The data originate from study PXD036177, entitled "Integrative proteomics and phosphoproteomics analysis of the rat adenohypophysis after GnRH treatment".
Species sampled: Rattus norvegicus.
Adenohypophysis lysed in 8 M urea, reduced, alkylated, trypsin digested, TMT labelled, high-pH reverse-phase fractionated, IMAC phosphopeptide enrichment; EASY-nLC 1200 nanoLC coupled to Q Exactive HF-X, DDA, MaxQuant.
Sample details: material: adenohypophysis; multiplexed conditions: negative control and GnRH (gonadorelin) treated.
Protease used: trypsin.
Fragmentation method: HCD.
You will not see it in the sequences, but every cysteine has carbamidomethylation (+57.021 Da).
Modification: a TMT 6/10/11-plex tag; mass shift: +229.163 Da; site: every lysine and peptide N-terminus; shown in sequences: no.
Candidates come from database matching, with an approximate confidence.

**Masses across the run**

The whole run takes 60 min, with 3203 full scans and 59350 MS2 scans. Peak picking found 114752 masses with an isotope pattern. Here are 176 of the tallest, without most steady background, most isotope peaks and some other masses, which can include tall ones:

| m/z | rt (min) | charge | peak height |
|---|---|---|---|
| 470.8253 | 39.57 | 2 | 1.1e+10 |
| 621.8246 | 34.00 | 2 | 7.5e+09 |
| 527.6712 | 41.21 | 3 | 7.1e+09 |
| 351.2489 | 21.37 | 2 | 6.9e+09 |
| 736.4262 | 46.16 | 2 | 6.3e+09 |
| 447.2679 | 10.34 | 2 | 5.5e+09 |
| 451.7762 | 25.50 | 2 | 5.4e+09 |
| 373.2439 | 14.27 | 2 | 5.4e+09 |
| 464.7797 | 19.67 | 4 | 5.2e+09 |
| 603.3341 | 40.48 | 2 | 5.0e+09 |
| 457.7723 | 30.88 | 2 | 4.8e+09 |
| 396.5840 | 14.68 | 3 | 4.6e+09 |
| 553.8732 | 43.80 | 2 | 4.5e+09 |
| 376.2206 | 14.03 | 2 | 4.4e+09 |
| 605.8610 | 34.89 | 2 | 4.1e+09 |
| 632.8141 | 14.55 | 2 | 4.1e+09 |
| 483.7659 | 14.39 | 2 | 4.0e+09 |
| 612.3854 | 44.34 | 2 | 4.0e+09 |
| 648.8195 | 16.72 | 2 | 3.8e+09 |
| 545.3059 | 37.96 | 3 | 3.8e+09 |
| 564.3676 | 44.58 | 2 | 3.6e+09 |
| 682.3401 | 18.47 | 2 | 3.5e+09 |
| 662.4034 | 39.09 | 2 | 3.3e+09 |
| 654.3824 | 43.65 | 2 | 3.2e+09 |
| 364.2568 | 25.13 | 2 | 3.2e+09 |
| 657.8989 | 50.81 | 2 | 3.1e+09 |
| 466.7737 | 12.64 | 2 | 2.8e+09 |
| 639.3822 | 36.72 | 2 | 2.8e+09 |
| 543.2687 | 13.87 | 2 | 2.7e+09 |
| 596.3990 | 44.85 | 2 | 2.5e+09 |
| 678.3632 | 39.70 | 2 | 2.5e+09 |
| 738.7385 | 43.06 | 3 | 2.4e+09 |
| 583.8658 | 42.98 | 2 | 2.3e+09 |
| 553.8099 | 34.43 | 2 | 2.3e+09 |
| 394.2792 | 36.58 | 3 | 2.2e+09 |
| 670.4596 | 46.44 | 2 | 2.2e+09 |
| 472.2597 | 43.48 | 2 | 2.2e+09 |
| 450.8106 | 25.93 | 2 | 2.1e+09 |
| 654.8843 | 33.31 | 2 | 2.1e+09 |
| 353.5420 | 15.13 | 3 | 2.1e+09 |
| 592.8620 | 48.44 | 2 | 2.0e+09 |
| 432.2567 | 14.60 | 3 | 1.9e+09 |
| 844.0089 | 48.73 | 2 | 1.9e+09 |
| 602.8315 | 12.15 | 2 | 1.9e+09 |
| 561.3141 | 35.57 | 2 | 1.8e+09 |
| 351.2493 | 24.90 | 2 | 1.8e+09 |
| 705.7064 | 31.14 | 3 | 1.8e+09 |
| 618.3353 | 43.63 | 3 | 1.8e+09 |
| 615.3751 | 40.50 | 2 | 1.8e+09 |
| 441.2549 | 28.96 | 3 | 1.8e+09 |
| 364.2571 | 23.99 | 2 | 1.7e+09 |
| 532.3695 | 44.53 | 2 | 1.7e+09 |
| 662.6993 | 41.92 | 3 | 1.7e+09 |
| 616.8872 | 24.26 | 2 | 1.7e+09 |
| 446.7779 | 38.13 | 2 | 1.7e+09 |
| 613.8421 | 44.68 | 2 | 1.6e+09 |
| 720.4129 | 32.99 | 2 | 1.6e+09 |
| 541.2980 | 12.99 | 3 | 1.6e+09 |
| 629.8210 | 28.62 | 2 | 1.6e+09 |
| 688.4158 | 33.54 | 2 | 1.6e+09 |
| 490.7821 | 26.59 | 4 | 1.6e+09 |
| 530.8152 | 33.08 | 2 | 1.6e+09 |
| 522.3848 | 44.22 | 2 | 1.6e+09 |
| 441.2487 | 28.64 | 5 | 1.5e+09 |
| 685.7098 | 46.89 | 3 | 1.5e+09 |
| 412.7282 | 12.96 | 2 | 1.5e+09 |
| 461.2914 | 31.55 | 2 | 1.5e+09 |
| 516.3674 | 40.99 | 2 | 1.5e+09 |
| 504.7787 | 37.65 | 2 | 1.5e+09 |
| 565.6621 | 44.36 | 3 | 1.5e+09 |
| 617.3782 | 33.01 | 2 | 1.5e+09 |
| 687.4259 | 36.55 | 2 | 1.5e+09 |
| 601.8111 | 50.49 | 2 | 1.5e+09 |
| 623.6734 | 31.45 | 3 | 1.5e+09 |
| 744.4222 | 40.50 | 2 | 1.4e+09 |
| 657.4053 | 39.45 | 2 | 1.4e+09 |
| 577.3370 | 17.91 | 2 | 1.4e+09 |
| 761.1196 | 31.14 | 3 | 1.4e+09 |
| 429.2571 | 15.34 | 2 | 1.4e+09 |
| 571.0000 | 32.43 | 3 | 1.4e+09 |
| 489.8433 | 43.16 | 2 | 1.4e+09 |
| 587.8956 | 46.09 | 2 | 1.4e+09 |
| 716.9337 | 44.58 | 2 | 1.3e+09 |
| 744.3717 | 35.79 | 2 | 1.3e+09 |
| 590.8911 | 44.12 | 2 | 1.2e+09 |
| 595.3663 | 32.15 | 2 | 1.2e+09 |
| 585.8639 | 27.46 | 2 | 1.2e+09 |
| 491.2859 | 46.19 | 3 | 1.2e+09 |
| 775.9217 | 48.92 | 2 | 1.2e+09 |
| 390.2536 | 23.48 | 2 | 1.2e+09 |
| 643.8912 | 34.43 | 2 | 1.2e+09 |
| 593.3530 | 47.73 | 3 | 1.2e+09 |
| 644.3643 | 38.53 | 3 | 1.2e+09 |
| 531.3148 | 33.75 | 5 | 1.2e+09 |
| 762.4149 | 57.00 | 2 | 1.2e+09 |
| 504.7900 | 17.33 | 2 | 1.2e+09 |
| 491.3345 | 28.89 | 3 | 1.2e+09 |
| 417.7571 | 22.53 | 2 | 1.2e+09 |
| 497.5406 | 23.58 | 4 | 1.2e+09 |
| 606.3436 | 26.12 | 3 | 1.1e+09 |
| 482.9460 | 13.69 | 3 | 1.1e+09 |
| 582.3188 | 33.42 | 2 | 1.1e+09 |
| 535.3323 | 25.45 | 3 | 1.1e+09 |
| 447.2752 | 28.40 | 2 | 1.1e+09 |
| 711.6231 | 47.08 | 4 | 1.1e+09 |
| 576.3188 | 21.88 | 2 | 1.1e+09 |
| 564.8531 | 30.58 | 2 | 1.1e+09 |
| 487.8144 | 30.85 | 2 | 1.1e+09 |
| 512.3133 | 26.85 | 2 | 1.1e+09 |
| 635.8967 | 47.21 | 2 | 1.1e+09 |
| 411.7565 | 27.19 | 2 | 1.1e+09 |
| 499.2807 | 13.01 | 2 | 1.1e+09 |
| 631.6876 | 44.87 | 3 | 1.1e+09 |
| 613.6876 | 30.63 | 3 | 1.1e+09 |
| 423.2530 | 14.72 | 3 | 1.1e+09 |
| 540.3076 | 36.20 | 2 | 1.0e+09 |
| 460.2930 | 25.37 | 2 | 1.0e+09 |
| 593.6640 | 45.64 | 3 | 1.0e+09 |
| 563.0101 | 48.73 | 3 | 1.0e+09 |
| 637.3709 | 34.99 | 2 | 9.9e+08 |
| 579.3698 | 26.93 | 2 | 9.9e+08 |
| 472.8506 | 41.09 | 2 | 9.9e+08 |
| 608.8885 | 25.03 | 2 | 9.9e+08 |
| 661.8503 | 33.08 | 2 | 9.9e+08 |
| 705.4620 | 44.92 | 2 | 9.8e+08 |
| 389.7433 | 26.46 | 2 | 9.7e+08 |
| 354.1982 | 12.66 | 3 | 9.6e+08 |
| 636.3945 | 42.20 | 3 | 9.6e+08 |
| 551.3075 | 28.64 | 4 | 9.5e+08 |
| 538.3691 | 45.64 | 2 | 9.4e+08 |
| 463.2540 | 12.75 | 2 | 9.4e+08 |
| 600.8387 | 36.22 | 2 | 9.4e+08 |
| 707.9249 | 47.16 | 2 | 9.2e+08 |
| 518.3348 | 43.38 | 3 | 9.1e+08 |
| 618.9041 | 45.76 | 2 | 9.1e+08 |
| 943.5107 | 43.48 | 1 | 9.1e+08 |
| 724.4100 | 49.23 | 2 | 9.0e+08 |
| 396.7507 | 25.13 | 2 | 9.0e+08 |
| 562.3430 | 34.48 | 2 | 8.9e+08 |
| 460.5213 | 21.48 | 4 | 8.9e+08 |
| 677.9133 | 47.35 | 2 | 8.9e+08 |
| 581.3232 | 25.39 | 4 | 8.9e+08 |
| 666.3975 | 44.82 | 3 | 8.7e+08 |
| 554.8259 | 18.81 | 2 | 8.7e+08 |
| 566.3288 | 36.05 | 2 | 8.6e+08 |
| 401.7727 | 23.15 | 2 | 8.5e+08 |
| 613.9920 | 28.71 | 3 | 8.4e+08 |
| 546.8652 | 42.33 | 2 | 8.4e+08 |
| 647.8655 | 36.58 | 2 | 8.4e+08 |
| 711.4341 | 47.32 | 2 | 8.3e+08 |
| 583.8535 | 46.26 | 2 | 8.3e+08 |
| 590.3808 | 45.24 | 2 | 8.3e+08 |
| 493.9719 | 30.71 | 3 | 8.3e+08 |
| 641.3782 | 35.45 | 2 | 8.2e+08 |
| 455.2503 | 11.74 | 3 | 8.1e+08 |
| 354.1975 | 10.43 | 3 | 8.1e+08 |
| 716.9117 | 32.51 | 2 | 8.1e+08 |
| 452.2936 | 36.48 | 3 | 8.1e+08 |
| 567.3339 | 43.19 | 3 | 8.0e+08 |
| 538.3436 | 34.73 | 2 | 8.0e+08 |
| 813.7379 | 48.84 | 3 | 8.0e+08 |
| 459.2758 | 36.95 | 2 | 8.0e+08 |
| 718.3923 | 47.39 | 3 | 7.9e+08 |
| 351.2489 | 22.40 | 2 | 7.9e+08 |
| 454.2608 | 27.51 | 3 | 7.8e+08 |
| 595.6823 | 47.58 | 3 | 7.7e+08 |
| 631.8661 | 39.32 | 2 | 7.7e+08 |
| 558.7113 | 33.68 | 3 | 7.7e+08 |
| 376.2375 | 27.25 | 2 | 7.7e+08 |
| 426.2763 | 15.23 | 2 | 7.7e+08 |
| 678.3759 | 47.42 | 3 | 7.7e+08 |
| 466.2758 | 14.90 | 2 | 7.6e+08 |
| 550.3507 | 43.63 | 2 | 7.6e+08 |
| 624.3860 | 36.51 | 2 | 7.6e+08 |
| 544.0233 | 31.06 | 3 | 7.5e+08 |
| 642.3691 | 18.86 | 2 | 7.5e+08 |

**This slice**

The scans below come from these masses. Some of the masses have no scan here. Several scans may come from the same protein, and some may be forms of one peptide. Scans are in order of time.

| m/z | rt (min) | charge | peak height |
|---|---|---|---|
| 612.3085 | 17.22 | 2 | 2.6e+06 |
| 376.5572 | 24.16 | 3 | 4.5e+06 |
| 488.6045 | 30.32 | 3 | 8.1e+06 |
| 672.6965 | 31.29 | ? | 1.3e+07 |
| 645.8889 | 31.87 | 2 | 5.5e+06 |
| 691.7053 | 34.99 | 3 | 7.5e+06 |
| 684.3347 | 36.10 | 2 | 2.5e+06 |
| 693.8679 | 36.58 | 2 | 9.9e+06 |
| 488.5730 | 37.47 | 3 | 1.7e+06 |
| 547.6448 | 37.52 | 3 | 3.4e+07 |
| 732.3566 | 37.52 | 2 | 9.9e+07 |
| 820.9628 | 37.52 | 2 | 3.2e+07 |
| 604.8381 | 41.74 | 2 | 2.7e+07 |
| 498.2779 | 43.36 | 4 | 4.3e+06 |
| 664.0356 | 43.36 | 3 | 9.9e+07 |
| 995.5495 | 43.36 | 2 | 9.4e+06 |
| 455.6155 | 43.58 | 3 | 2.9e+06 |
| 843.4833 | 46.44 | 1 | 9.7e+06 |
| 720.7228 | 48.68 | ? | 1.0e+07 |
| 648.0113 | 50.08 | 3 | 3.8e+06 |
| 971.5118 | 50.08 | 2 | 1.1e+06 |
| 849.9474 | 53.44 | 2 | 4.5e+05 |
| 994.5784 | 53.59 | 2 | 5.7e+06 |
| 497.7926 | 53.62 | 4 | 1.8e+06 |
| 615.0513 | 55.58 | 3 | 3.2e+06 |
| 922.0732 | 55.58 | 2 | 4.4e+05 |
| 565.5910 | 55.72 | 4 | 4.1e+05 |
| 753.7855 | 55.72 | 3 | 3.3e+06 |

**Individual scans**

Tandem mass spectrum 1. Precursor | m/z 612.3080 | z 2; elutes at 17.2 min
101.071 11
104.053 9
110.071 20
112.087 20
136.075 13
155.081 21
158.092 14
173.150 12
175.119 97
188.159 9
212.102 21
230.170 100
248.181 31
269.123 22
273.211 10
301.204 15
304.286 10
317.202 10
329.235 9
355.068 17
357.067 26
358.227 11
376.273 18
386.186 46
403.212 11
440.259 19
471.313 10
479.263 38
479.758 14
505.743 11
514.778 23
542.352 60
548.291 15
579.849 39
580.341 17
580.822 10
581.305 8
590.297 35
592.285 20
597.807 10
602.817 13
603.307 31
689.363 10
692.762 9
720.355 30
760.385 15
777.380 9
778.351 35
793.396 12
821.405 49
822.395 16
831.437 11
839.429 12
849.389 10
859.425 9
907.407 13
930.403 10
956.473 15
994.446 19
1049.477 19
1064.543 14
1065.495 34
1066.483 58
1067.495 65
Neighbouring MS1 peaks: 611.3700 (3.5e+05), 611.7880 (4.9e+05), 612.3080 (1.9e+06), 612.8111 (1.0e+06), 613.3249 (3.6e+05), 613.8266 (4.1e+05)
Proposed peptides:
#1 SGSMQTPMR | 95%
Annotated peaks:
m/z 175.12: y1
m/z 403.21: y3
m/z 907.41: y8
m/z 317.20: b1
m/z 592.29: b4
m/z 720.36: b5
m/z 821.41: b6
m/z 1049.48: b8
m/z 158.09: y1-NH3
m/z 386.19: y3-NH3
m/z 603.31: precursor-H2O²⁺
m/z 101.07: imm. Q
m/z 104.05: imm. M
m/z 112.09: imm. R-NH3
m/z 230.17: cleaved tag

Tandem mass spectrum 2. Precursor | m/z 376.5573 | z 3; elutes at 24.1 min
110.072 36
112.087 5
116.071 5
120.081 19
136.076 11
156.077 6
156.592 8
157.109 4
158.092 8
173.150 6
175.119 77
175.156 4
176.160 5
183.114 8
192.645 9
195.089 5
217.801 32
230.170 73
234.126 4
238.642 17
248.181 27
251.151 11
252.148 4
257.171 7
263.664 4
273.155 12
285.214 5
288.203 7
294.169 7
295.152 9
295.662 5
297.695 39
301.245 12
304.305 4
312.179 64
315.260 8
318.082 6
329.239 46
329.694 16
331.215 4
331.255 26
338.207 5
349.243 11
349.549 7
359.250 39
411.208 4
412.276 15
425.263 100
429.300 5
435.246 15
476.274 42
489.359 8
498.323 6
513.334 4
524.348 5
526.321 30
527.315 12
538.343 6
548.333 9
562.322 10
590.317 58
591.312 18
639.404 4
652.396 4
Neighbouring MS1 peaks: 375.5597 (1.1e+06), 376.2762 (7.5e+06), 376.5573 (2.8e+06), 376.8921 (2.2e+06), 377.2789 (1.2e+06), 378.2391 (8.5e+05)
Proposed peptides:
#1 VM[+15.9949]NILHR | 99%
Annotated peaks:
m/z 175.12: y1
m/z 312.18: y2
m/z 156.59: y2²⁺
m/z 425.26: y3
m/z 538.34: y4
m/z 652.40: y5
m/z 329.24: b1
m/z 476.27: b2
m/z 590.32: b3
m/z 157.11: y1-H2O
m/z 158.09: y1-NH3
m/z 294.17: y2-H2O
m/z 295.15: y2-NH3
m/z 412.28: b2-CH4SO
m/z 526.32: b3-CH4SO
m/z 639.40: b4-CH4SO
m/z 301.25: a1
m/z 562.32: a3
m/z 251.15: internal-LH
m/z 110.07: imm. H
m/z 112.09: imm. R-NH3
m/z 230.17: cleaved tag

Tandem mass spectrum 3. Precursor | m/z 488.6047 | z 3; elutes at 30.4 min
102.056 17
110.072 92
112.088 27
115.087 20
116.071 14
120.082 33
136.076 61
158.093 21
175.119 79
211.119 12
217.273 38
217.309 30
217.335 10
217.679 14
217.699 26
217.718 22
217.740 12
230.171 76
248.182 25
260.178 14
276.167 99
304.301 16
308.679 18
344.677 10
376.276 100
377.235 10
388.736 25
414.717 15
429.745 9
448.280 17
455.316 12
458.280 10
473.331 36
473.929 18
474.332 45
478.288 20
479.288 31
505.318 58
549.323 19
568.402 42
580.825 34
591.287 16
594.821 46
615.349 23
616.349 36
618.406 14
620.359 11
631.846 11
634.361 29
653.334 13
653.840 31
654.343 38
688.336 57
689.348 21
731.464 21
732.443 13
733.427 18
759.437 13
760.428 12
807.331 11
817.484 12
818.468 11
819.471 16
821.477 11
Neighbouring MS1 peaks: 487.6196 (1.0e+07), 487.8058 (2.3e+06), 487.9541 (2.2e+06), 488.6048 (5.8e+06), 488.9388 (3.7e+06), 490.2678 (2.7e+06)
Proposed peptides:
#1 AFTARPWETR | 99%
Annotated peaks:
m/z 175.12: y1
m/z 276.17: y2
m/z 591.29: y4
m/z 688.34: y5
m/z 344.68: y5²⁺
m/z 448.28: b2
m/z 549.32: b3
m/z 620.36: b4
m/z 388.74: b5²⁺
m/z 594.82: b8²⁺
m/z 158.09: y1-NH3
m/z 759.44: b5-NH3
m/z 102.06: imm. E
m/z 112.09: imm. R-NH3
m/z 120.08: imm. F
m/z 230.17: cleaved tag

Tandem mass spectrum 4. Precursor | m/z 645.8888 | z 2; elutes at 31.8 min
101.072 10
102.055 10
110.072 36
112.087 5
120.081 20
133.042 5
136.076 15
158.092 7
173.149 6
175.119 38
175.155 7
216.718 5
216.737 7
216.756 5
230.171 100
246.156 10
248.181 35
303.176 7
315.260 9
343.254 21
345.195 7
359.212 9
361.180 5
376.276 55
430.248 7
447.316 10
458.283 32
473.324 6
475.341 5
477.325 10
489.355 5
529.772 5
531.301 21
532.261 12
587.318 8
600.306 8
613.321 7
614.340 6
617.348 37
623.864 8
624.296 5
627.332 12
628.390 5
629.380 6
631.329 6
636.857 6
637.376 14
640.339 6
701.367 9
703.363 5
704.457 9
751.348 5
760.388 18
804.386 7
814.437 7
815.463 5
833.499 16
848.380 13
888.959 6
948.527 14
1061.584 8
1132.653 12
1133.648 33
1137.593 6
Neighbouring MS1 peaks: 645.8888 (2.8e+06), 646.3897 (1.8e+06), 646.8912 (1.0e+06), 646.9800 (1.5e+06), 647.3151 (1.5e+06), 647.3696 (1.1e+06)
Proposed peptides:
#1 LDENLTK | 70%
Annotated peaks:
m/z 376.28: y1
m/z 477.33: y2
m/z 704.46: y4
m/z 833.50: y5
m/z 948.53: y6
m/z 343.25: b1
m/z 458.28: b2
m/z 587.32: b3
m/z 701.37: b4
m/z 814.44: b5
m/z 315.26: a1
m/z 637.38: precursor-NH3²⁺
m/z 102.06: imm. E
m/z 230.17: cleaved tag

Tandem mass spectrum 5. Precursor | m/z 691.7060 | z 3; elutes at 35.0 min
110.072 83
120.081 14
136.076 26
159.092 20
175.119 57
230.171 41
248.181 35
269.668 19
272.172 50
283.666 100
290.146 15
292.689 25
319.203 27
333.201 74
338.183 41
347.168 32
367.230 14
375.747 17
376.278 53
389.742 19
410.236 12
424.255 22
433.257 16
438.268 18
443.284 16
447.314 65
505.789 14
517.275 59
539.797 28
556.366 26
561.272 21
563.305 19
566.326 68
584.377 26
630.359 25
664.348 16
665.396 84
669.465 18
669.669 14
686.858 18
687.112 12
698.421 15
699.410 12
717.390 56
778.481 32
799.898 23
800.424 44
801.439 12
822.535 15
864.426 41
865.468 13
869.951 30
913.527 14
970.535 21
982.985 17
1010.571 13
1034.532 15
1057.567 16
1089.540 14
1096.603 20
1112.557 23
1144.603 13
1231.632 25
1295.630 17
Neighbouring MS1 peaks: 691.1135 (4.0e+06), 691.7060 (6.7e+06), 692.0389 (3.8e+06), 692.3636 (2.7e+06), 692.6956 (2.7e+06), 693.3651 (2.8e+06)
Proposed peptides:
#1 HAQVISSSGIM[+15.9949]SLGIGDR | 99%
Annotated peaks:
m/z 175.12: y1
m/z 290.15: y2
m/z 347.17: y3
m/z 517.28: y5
m/z 630.36: y6
m/z 717.39: y7
m/z 864.43: y8
m/z 1034.53: y10
m/z 1295.63: y13
m/z 367.23: b1
m/z 438.27: b2
m/z 566.33: b3
m/z 283.67: b3²⁺
m/z 665.40: b4
m/z 333.20: b4²⁺
m/z 778.48: b5
m/z 389.74: b5²⁺
m/z 433.26: b6²⁺
m/z 1096.60: b9
m/z 800.42: y8-CH4SO
m/z 970.54: y10-CH4SO
m/z 1057.57: y11-CH4SO
m/z 1144.60: y12-CH4SO
m/z 1231.63: y13-CH4SO
m/z 424.26: b6-H2O²⁺
m/z 539.80: b9-H2O²⁺
m/z 110.07: imm. H
m/z 230.17: cleaved tag

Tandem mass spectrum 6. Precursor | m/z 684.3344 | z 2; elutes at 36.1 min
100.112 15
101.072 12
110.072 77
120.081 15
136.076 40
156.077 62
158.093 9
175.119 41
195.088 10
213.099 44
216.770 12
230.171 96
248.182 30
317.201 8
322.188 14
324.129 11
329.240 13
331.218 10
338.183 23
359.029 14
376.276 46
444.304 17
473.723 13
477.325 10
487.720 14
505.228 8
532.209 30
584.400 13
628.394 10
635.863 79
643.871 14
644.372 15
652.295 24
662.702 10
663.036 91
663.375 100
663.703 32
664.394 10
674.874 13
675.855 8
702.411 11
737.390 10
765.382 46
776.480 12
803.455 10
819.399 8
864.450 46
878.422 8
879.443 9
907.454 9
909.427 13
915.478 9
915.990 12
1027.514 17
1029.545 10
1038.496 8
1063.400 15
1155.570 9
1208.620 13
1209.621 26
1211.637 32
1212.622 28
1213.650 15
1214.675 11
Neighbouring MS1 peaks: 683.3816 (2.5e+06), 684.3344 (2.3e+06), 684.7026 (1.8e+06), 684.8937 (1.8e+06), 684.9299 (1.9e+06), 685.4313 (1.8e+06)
Proposed peptides:
#1 DCFIVYQGH | 99%
Annotated peaks:
m/z 156.08: y1
m/z 213.10: y2
m/z 505.23: b2
m/z 652.30: b3
m/z 765.38: b4
m/z 864.45: b5
m/z 1027.51: b6
m/z 1155.57: b7
m/z 195.09: y2-H2O
m/z 324.13: y3-NH3
m/z 317.20: a1
m/z 737.39: a4
m/z 101.07: imm. Q
m/z 110.07: imm. H
m/z 120.08: imm. F
m/z 136.08: imm. Y
m/z 230.17: cleaved tag

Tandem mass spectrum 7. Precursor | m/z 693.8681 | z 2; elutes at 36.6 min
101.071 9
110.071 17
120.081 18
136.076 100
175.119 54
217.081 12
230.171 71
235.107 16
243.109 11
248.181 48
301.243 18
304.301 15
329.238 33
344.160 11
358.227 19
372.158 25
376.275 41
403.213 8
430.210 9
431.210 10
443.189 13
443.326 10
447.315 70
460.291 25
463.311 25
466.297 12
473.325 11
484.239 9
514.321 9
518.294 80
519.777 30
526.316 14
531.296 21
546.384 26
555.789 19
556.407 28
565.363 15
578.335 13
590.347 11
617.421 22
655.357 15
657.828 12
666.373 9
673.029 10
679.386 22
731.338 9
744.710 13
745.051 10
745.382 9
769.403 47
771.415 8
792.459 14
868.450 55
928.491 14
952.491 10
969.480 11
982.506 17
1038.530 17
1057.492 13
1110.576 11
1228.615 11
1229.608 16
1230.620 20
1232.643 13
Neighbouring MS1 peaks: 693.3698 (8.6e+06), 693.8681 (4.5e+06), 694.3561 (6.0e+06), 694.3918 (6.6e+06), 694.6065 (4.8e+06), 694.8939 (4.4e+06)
Proposed peptides: unassigned

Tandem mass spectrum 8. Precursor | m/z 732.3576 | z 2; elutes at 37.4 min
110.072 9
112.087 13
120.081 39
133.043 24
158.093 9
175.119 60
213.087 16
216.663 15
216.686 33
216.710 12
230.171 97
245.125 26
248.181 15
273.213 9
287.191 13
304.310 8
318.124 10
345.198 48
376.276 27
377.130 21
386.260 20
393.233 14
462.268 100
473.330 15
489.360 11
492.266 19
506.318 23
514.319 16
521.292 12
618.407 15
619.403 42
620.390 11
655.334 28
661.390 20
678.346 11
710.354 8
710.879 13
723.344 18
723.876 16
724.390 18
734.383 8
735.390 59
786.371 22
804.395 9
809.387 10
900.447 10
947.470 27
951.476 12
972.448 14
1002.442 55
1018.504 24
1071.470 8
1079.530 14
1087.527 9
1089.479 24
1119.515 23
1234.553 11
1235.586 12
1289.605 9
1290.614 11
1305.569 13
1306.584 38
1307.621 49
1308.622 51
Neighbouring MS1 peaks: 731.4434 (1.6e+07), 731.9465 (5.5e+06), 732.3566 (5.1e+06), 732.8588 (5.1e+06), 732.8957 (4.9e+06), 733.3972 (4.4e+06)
Proposed peptides:
#1 DFYMTDSISR | 99%
Annotated peaks:
m/z 175.12: y1
m/z 462.27: y4
m/z 678.35: y6
m/z 809.39: y7
m/z 972.45: y8
m/z 1119.52: y9
m/z 345.20: b1
m/z 492.27: b2
m/z 655.33: b3
m/z 786.37: b4
m/z 1002.44: b6
m/z 1089.48: b7
m/z 1289.61: b9
m/z 158.09: y1-NH3
m/z 245.13: y2-NH3
m/z 1071.47: b7-H2O
m/z 112.09: imm. R-NH3
m/z 120.08: imm. F
m/z 230.17: cleaved tag
m/z 1290.61: b9 isotope

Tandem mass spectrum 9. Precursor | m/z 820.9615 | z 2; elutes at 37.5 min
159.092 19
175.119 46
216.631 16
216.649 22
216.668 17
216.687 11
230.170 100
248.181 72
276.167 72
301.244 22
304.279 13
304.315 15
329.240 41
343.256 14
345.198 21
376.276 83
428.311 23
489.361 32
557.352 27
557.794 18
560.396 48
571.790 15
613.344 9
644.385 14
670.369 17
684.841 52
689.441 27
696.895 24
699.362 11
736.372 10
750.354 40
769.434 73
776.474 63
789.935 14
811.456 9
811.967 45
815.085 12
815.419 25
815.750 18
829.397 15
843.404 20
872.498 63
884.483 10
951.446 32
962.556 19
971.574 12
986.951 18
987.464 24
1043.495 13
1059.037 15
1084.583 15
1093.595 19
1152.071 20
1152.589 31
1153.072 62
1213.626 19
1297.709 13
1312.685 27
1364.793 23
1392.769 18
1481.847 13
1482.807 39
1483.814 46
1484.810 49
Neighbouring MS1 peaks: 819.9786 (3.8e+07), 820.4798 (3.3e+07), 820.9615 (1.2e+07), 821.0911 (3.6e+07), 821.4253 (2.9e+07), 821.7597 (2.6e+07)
Proposed peptides:
#1 VVESLDVGPNQVR | 99%
Annotated peaks:
m/z 175.12: y1
m/z 613.34: y5
m/z 670.37: y6
m/z 769.43: y7
m/z 1084.58: y10
m/z 1213.63: y11
m/z 1312.69: y12
m/z 329.24: b1
m/z 428.31: b2
m/z 557.35: b3
m/z 644.39: b4
m/z 872.50: b6
m/z 971.57: b7
m/z 301.24: a1
m/z 811.97: precursor-H2O²⁺
m/z 230.17: cleaved tag

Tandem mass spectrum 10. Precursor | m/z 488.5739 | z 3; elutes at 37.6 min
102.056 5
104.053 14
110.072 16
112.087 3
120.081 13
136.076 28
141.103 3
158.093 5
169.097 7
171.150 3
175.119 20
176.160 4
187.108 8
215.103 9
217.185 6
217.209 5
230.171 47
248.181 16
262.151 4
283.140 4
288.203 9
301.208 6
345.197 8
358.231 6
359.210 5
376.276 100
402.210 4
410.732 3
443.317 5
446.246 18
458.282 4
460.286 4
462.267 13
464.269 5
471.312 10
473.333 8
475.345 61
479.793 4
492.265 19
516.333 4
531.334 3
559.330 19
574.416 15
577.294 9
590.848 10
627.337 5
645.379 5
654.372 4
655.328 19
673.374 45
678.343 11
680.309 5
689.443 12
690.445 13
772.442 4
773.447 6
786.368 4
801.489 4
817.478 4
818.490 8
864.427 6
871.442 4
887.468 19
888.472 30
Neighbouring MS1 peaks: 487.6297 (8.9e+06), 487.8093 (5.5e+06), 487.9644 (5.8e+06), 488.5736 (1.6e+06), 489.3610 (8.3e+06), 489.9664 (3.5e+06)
Same neutral mass as scan 8, at another charge and at about the same time. The peaks in common include scan 8's b1, b2, b3, b4, y1, y4 and y6.
Proposed peptides:
#1 DFYMTDSISR | 99%
Annotated peaks:
m/z 175.12: y1
m/z 262.15: y2
m/z 462.27: y4
m/z 577.29: y5
m/z 678.34: y6
m/z 345.20: b1
m/z 492.27: b2
m/z 655.33: b3
m/z 786.37: b4
m/z 158.09: y1-NH3
m/z 464.27: a2
m/z 627.34: a3
m/z 104.05: imm. M
m/z 112.09: imm. R-NH3
m/z 120.08: imm. F
m/z 136.08: imm. Y
m/z 230.17: cleaved tag

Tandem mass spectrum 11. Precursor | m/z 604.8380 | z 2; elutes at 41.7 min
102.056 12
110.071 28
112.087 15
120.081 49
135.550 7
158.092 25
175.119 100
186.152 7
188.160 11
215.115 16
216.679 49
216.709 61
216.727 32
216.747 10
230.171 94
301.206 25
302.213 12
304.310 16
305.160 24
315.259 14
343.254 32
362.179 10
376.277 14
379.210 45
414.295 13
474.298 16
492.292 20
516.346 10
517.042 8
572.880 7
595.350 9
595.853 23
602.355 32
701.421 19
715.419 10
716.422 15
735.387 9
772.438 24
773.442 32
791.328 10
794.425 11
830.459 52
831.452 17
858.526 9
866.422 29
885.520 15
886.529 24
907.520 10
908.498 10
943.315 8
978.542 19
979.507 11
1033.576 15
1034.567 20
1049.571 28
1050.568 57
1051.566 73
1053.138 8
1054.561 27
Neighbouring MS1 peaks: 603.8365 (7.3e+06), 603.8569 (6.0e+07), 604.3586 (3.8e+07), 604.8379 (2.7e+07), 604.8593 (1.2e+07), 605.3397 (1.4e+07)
Proposed peptides:
#1 LMQVEFGR | 98%
Annotated peaks:
m/z 175.12: y1
m/z 379.21: y3
m/z 735.39: y6
m/z 866.42: y7
m/z 343.25: b1
m/z 474.30: b2
m/z 602.36: b3
m/z 701.42: b4
m/z 830.46: b5
m/z 1034.57: b7
m/z 158.09: y1-NH3
m/z 215.12: y2-NH3
m/z 362.18: y3-NH3
m/z 315.26: a1
m/z 102.06: imm. E
m/z 112.09: imm. R-NH3
m/z 120.08: imm. F
m/z 230.17: cleaved tag

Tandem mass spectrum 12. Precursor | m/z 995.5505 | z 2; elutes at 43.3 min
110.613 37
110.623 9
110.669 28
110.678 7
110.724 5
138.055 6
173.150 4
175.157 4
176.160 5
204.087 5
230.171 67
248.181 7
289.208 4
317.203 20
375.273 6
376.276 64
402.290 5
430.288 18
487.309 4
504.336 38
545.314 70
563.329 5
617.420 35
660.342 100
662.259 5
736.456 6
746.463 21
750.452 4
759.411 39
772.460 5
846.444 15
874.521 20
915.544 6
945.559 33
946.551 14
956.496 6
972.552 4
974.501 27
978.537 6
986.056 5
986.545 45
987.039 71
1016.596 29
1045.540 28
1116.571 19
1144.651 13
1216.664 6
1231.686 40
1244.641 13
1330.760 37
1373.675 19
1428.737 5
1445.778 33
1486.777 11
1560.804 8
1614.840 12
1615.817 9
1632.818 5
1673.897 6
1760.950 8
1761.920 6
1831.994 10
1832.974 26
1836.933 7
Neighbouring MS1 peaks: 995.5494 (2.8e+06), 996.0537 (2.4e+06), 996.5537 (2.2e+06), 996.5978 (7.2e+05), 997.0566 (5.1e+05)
Proposed peptides:
#1 SLDDVSQAAQELQK | 99%
Annotated peaks:
m/z 376.28: y1
m/z 504.34: y2
m/z 617.42: y3
m/z 746.46: y4
m/z 874.52: y5
m/z 945.56: y6
m/z 1016.60: y7
m/z 1144.65: y8
m/z 1231.69: y9
m/z 1330.76: y10
m/z 1445.78: y11
m/z 1560.80: y12
m/z 1673.90: y13
m/z 317.20: b1
m/z 430.29: b2
m/z 545.31: b3
m/z 660.34: b4
m/z 759.41: b5
m/z 846.44: b6
m/z 974.50: b7
m/z 1045.54: b8
m/z 1116.57: b9
m/z 1244.64: b10
m/z 1373.68: b11
m/z 487.31: y2-NH3
m/z 956.50: b7-H2O
m/z 289.21: a1
m/z 402.29: a2
m/z 986.55: precursor-H2O²⁺
m/z 987.04: precursor-NH3²⁺
m/z 230.17: cleaved tag

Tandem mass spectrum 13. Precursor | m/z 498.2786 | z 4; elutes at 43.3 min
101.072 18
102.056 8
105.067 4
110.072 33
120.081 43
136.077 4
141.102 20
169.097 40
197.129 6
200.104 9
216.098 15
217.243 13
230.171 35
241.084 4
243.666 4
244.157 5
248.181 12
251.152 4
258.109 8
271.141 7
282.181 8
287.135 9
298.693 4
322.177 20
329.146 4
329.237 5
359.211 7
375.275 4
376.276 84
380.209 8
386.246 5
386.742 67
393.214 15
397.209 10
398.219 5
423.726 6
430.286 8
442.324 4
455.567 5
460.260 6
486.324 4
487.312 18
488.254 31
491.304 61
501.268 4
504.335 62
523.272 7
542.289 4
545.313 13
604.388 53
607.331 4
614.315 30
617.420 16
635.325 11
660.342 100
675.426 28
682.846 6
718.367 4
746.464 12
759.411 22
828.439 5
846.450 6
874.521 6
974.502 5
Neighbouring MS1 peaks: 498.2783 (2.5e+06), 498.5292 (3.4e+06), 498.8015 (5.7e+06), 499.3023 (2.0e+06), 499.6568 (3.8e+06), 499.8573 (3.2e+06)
Same neutral mass as scan 12, at another charge and at about the same time. The peaks in common include that scan's b5, b6, b7, y1, y2, y3, y4 and y5.
Proposed peptides:
#1 SLDDVSQAAQELQK | 99%
Annotated peaks:
m/z 376.28: y1
m/z 504.34: y2
m/z 617.42: y3
m/z 746.46: y4
m/z 874.52: y5
m/z 430.29: b2
m/z 545.31: b3
m/z 660.34: b4
m/z 759.41: b5
m/z 846.45: b6
m/z 974.50: b7
m/z 486.32: y2-H2O
m/z 487.31: y2-NH3
m/z 244.16: y2-NH3²⁺
m/z 828.44: b6-H2O
m/z 271.14: internal-QAA
m/z 287.14: internal-SQA
m/z 329.15: internal-AQE
m/z 101.07: imm. Q
m/z 102.06: imm. E
m/z 230.17: cleaved tag

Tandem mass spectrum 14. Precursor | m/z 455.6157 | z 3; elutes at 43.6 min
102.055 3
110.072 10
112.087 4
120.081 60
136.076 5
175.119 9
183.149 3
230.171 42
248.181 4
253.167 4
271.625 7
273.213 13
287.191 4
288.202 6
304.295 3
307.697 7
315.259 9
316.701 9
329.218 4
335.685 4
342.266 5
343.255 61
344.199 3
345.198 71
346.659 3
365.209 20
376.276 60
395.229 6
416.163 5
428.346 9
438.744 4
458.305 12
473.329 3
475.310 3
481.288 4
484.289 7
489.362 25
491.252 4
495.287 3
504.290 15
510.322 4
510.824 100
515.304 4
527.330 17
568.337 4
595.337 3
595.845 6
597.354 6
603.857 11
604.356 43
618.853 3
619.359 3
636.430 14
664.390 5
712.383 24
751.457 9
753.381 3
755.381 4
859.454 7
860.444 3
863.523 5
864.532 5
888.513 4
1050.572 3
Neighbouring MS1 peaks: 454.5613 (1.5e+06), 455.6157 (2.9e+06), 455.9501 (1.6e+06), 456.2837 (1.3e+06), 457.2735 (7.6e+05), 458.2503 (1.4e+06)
Proposed peptides:
#1 DLRDFLK | 98%
Annotated peaks:
m/z 376.28: y1
m/z 489.36: y2
m/z 636.43: y3
m/z 751.46: y4
m/z 510.82: y6²⁺
m/z 345.20: b1
m/z 307.70: b3²⁺
m/z 365.21: b4²⁺
m/z 438.74: b5²⁺
m/z 495.29: b6²⁺
m/z 597.35: b3-NH3
m/z 712.38: b4-NH3
m/z 859.45: b5-NH3
m/z 112.09: imm. R-NH3
m/z 120.08: imm. F
m/z 230.17: cleaved tag

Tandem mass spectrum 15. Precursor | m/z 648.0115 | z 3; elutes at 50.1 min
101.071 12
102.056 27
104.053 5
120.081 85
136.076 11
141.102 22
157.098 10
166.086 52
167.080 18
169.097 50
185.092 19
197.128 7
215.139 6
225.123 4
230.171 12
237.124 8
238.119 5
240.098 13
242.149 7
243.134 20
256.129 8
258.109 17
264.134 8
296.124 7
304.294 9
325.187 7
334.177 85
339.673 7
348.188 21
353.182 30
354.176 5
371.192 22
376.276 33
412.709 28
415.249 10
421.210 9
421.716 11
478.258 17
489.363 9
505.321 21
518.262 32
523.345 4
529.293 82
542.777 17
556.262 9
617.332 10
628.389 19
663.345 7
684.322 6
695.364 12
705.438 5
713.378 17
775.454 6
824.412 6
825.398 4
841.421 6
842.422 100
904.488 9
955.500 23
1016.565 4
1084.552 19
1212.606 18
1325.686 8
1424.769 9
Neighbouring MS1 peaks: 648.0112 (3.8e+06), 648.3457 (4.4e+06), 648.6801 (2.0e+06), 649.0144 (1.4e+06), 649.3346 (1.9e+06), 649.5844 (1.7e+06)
Proposed peptides:
#1 NANPSELEQIVPSPAF | 99%
Annotated peaks:
m/z 166.09: y1
m/z 237.12: y2
m/z 334.18: y3
m/z 421.21: y4
m/z 518.26: y5
m/z 617.33: y6
m/z 415.25: b2
m/z 529.29: b3
m/z 713.38: b5
m/z 842.42: b6
m/z 955.50: b7
m/z 1084.55: b8
m/z 1212.61: b9
m/z 1325.69: b10
m/z 1424.77: b11
m/z 695.36: b5-H2O
m/z 824.41: b6-H2O
m/z 825.40: b6-NH3
m/z 141.10: internal-PA-CO
m/z 157.10: internal-PS-CO
m/z 167.08: internal-PS-H2O
m/z 169.10: internal-PA
m/z 185.09: internal-PS
m/z 197.13: internal-VP
m/z 215.14: internal-EL-CO
m/z 225.12: internal-EL-H2O
m/z 238.12: internal-SPA-H2O
m/z 240.10: internal-EQ-H2O
m/z 242.15: internal-QI
m/z 243.13: internal-EL
m/z 256.13: internal-SPA
m/z 258.11: internal-EQ
m/z 353.18: internal-PSPA
m/z 371.19: internal-LEQ
m/z 556.26: internal-PSELE
m/z 684.32: internal-PSELEQ
m/z 101.07: imm. Q
m/z 102.06: imm. E
m/z 120.08: imm. F
m/z 230.17: cleaved tag

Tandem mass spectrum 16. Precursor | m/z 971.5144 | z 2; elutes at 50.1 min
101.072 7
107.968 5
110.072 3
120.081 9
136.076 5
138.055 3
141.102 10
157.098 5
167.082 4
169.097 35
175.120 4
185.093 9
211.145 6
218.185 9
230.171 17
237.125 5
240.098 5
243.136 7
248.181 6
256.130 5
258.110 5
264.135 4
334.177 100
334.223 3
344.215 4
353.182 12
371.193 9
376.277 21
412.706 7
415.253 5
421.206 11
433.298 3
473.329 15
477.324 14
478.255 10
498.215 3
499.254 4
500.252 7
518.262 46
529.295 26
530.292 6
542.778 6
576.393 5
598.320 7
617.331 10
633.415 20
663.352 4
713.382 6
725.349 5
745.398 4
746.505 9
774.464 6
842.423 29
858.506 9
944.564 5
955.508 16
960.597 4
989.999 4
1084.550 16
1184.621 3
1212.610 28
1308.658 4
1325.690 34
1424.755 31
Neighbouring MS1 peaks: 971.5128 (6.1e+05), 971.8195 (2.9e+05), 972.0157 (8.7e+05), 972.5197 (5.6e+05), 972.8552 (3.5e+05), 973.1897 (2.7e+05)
Same neutral mass as scan 15, in a different charge state and at about the same time. The peaks in common include that scan's b9, b10, b11, y2, y3, y4, y5 and y6.
Proposed peptides:
#1 NANPSELEQIVPSPAF | 99%
Annotated peaks:
m/z 237.13: y2
m/z 334.18: y3
m/z 421.21: y4
m/z 518.26: y5
m/z 617.33: y6
m/z 344.22: b1
m/z 415.25: b2
m/z 529.30: b3
m/z 713.38: b5
m/z 842.42: b6
m/z 955.51: b7
m/z 1084.55: b8
m/z 1212.61: b9
m/z 1325.69: b10
m/z 1424.76: b11
m/z 500.25: y5-H2O
m/z 1308.66: b10-NH3
m/z 1184.62: a9
m/z 141.10: internal-PA-CO
m/z 157.10: internal-PS-CO
m/z 167.08: internal-PS-H2O
m/z 169.10: internal-PA
m/z 185.09: internal-PS
m/z 240.10: internal-EQ-H2O
m/z 243.14: internal-EL
m/z 256.13: internal-SPA
m/z 258.11: internal-EQ
m/z 353.18: internal-PSPA
m/z 371.19: internal-LEQ
m/z 101.07: imm. Q
m/z 120.08: imm. F
m/z 230.17: cleaved tag

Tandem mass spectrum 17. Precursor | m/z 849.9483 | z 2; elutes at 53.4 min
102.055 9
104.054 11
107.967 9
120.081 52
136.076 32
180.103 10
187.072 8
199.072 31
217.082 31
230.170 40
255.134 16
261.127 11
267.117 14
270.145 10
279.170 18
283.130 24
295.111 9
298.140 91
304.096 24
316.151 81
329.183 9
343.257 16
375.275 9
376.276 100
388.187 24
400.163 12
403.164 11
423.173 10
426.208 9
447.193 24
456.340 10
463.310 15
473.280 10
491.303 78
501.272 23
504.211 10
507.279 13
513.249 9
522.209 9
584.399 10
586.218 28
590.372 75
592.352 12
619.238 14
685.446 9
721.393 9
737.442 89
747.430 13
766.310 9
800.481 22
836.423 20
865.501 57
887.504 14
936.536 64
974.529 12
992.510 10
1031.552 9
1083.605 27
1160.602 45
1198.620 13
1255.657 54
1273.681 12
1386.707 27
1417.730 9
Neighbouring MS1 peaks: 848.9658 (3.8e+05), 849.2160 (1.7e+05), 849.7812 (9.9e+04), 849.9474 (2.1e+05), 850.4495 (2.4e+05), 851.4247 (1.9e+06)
Proposed peptides:
#1 IIGATDSSGELM[+15.9949]FL | 99%
Annotated peaks:
m/z 279.17: y2
m/z 426.21: y3
m/z 343.26: b1
m/z 456.34: b2
m/z 584.40: b4
m/z 685.45: b5
m/z 800.48: b6
m/z 887.50: b7
m/z 974.53: b8
m/z 1031.55: b9
m/z 1160.60: b10
m/z 1273.68: b11
m/z 1255.66: b11-H2O
m/z 102.06: imm. E
m/z 104.05: imm. M
m/z 120.08: imm. F
m/z 230.17: cleaved tag

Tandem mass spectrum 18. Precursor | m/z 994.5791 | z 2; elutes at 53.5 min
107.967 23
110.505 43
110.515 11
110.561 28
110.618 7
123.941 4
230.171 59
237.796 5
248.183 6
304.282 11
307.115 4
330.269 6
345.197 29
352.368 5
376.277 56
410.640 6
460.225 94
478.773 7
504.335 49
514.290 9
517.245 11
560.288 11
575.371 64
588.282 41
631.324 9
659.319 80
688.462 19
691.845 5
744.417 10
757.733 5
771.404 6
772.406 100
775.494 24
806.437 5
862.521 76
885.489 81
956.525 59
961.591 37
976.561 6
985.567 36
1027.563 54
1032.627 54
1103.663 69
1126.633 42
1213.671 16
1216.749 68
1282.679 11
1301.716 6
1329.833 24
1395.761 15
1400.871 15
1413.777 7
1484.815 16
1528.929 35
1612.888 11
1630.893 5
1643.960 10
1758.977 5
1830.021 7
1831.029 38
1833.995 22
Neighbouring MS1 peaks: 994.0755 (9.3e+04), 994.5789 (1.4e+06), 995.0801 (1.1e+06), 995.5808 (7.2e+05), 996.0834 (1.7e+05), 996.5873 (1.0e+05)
Proposed peptides:
#1 DDGAAILAAVSSIAQK | 99%
Annotated peaks:
m/z 376.28: y1
m/z 504.34: y2
m/z 575.37: y3
m/z 688.46: y4
m/z 775.49: y5
m/z 862.52: y6
m/z 961.59: y7
m/z 1032.63: y8
m/z 1103.66: y9
m/z 1216.75: y10
m/z 1329.83: y11
m/z 1400.87: y12
m/z 1528.93: y14
m/z 1643.96: y15
m/z 345.20: b1
m/z 460.23: b2
m/z 517.25: b3
m/z 588.28: b4
m/z 659.32: b5
m/z 772.41: b6
m/z 885.49: b7
m/z 956.53: b8
m/z 1027.56: b9
m/z 1126.63: b10
m/z 1213.67: b11
m/z 1413.78: b13
m/z 1484.82: b14
m/z 1612.89: b15
m/z 1282.68: b12-H2O
m/z 1395.76: b13-H2O
m/z 560.29: a4
m/z 631.32: a5
m/z 985.57: precursor-H2O²⁺
m/z 230.17: cleaved tag

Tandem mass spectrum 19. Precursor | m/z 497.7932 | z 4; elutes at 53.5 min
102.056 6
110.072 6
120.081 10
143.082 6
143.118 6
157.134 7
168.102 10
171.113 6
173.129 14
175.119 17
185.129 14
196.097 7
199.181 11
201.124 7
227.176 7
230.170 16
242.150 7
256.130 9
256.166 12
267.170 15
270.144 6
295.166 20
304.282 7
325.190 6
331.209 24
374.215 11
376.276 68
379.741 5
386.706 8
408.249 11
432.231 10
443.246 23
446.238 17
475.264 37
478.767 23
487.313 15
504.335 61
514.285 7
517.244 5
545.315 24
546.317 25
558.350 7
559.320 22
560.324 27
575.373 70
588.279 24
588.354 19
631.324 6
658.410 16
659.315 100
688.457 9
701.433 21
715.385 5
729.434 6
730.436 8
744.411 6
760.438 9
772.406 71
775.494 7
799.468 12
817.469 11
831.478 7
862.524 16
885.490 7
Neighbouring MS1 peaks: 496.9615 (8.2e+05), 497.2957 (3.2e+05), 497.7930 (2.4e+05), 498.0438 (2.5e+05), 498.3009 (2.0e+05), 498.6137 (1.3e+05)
Same neutral mass as scan 18, at another charge and at about the same time. Shared peaks include scan 18's b6, b7, y1, y2, y3, y4, y5 and y6.
Proposed peptides:
#1 DDGAAILAAVSSIAQK | 99%
Annotated peaks:
m/z 376.28: y1
m/z 504.34: y2
m/z 575.37: y3
m/z 688.46: y4
m/z 775.49: y5
m/z 862.52: y6
m/z 517.24: b3
m/z 588.28: b4
m/z 659.32: b5
m/z 772.41: b6
m/z 885.49: b7
m/z 487.31: y2-NH3
m/z 558.35: y3-NH3
m/z 432.23: a2
m/z 631.32: a5
m/z 744.41: a6
m/z 143.08: internal-AA
m/z 143.12: internal-AV-CO
m/z 157.13: internal-AI-CO
m/z 171.11: internal-AV
m/z 173.13: internal-SI-CO
m/z 185.13: internal-AI
m/z 199.18: internal-IL-CO
m/z 201.12: internal-SI
m/z 227.18: internal-IL
m/z 242.15: internal-AAV
m/z 256.17: internal-AAI
m/z 230.17: cleaved tag

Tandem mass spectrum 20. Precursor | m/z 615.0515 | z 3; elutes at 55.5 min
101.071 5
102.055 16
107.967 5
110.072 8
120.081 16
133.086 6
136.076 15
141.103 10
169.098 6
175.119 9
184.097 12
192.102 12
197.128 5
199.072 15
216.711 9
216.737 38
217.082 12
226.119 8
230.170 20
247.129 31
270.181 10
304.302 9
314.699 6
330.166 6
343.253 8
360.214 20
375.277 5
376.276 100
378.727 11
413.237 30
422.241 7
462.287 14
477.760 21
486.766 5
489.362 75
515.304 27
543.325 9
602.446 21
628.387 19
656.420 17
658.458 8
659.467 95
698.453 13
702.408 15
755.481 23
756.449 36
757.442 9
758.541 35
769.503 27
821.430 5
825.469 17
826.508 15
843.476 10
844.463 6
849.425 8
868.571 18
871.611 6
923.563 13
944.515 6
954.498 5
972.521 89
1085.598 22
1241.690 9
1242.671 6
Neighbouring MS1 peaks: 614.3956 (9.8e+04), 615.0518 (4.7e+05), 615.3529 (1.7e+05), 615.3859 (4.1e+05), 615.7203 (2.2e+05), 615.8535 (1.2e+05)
Proposed peptides:
#1 IGDLQSEIVGLLK | 99%
Annotated peaks:
m/z 376.28: y1
m/z 489.36: y2
m/z 602.45: y3
m/z 659.47: y4
m/z 758.54: y5
m/z 871.61: y6
m/z 343.25: b1
m/z 515.30: b3
m/z 628.39: b4
m/z 756.45: b5
m/z 843.48: b6
m/z 972.52: b7
m/z 1085.60: b8
m/z 1241.69: b10
m/z 656.42: y10-NH3²⁺
m/z 825.47: b6-H2O
m/z 954.50: b7-H2O
m/z 199.07: internal-SE-H2O
m/z 217.08: internal-SE
m/z 270.18: internal-IVG
m/z 330.17: internal-SEI
m/z 101.07: imm. Q
m/z 102.06: imm. E
m/z 230.17: cleaved tag

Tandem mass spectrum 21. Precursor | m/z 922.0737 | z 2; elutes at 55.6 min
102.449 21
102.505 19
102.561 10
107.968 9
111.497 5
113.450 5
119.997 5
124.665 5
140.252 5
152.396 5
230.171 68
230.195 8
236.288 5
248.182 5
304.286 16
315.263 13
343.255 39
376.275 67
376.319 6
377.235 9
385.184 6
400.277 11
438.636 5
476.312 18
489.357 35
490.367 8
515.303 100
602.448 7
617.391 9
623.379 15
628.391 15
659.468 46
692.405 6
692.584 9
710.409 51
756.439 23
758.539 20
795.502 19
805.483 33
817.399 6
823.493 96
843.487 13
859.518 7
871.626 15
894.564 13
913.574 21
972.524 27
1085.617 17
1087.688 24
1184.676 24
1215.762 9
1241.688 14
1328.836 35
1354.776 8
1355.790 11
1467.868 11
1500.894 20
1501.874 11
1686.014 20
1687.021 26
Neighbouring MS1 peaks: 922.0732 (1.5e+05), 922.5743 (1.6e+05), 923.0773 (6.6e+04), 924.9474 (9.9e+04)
The same neutral mass as scan 20, at another charge and at about the same time. Recurring here: that scan's b8, b10, y1, y2, y3, y4, y5 and y6.
Proposed peptides:
#1 IGDLQSEIVGLLK | 99%
Annotated peaks:
m/z 376.28: y1
m/z 489.36: y2
m/z 602.45: y3
m/z 659.47: y4
m/z 758.54: y5
m/z 871.63: y6
m/z 1087.69: y8
m/z 1215.76: y9
m/z 1328.84: y10
m/z 1500.89: y12
m/z 343.26: b1
m/z 400.28: b2
m/z 515.30: b3
m/z 628.39: b4
m/z 756.44: b5
m/z 843.49: b6
m/z 972.52: b7
m/z 1085.62: b8
m/z 1184.68: b9
m/z 1241.69: b10
m/z 1354.78: b11
m/z 1467.87: b12
m/z 315.26: a1
m/z 230.17: cleaved tag
m/z 1355.79: b11 isotope

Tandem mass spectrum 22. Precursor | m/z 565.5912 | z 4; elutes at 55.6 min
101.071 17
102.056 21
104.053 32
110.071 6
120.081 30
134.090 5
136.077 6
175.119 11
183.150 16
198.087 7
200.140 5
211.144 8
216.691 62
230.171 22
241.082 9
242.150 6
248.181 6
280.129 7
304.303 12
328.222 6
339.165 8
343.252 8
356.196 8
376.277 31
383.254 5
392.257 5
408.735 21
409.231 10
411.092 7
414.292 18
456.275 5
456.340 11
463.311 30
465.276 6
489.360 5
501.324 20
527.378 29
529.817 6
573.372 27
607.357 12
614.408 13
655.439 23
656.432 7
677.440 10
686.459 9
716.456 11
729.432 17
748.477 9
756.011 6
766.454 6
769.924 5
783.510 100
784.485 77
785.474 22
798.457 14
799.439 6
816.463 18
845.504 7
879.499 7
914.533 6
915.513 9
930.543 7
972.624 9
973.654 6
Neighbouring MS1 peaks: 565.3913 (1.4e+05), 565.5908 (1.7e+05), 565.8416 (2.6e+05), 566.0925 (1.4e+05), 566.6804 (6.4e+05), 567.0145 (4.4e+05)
Proposed peptides:
#1 SALLDSIQNLQVALTSK | 99%
Annotated peaks:
m/z 376.28: y1
m/z 463.31: y2
m/z 677.44: y4
m/z 748.48: y5
m/z 501.32: b3
m/z 614.41: b4
m/z 729.43: b5
m/z 816.46: b6
m/z 798.46: b6-H2O
m/z 101.07: imm. Q
m/z 230.17: cleaved tag

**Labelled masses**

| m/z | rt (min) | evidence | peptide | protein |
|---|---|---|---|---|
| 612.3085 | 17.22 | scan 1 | SGSMQTPMR | Vwa5a |
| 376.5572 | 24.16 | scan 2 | VM[+15.9949]NILHR | Ndufs1 |
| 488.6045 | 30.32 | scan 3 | AFTARPWETR | Ndufs1 |
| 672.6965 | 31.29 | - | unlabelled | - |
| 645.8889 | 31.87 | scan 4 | LDENLTK (uncertain) | Vwa5a, if the peptide is right |
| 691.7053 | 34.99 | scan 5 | HAQVISSSGIM[+15.9949]SLGIGDR | Col6a3 |
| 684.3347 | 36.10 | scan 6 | DCFIVYQGH | Ndufs1 |
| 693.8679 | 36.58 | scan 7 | unlabelled | - |
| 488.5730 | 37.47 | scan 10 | DFYMTDSISR | Ndufs1 |
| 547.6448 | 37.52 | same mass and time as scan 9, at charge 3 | VVESLDVGPNQVR | Col6a3 |
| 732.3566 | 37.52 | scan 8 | DFYMTDSISR | Ndufs1 |
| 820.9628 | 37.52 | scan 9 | VVESLDVGPNQVR | Col6a3 |
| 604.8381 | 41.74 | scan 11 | LMQVEFGR | Col6a3 |
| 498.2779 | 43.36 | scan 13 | SLDDVSQAAQELQK | Col6a3 |
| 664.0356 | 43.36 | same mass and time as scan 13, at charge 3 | SLDDVSQAAQELQK | Col6a3 |
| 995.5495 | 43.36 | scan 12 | SLDDVSQAAQELQK | Col6a3 |
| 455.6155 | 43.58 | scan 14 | DLRDFLK | Col6a3 |
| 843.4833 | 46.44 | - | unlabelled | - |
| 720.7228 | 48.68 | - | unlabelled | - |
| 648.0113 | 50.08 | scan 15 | NANPSELEQIVPSPAF | Col6a3 |
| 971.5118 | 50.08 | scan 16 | NANPSELEQIVPSPAF | Col6a3 |
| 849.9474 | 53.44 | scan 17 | IIGATDSSGELM[+15.9949]FL | Cbx1 |
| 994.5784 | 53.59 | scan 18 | DDGAAILAAVSSIAQK | Ndufs1 |
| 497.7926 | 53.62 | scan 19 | DDGAAILAAVSSIAQK | Ndufs1 |
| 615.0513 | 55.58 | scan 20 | IGDLQSEIVGLLK | Col6a3 |
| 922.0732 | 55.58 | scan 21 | IGDLQSEIVGLLK | Col6a3 |
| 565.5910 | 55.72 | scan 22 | SALLDSIQNLQVALTSK | Col6a3 |
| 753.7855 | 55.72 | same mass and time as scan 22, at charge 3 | SALLDSIQNLQVALTSK | Col6a3 |

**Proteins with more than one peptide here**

- Scans 2, 3, 6, 8, 10, 18 and 19: 5 peptides of NADH-ubiquinone oxidoreductase 75 kDa subunit, mitochondrial (Ndufs1, Q66HF1). These scans cover residues 237-246, 484-499, 512-518, 563-571 and 693-702 of its 727 residues.
- Scans 5, 9, 11, 12, 13, 14, 15, 16, 20, 21 and 22: 8 peptides of Collagen alpha-3(VI) chain (Col6a3, A0A8I6AHL9). These scans cover residues 561-574, 977-992, 1002-1014, 1052-1064, 1557-1574, 1988-1995, 2464-2480 and 2570-2576 of its 3316 residues.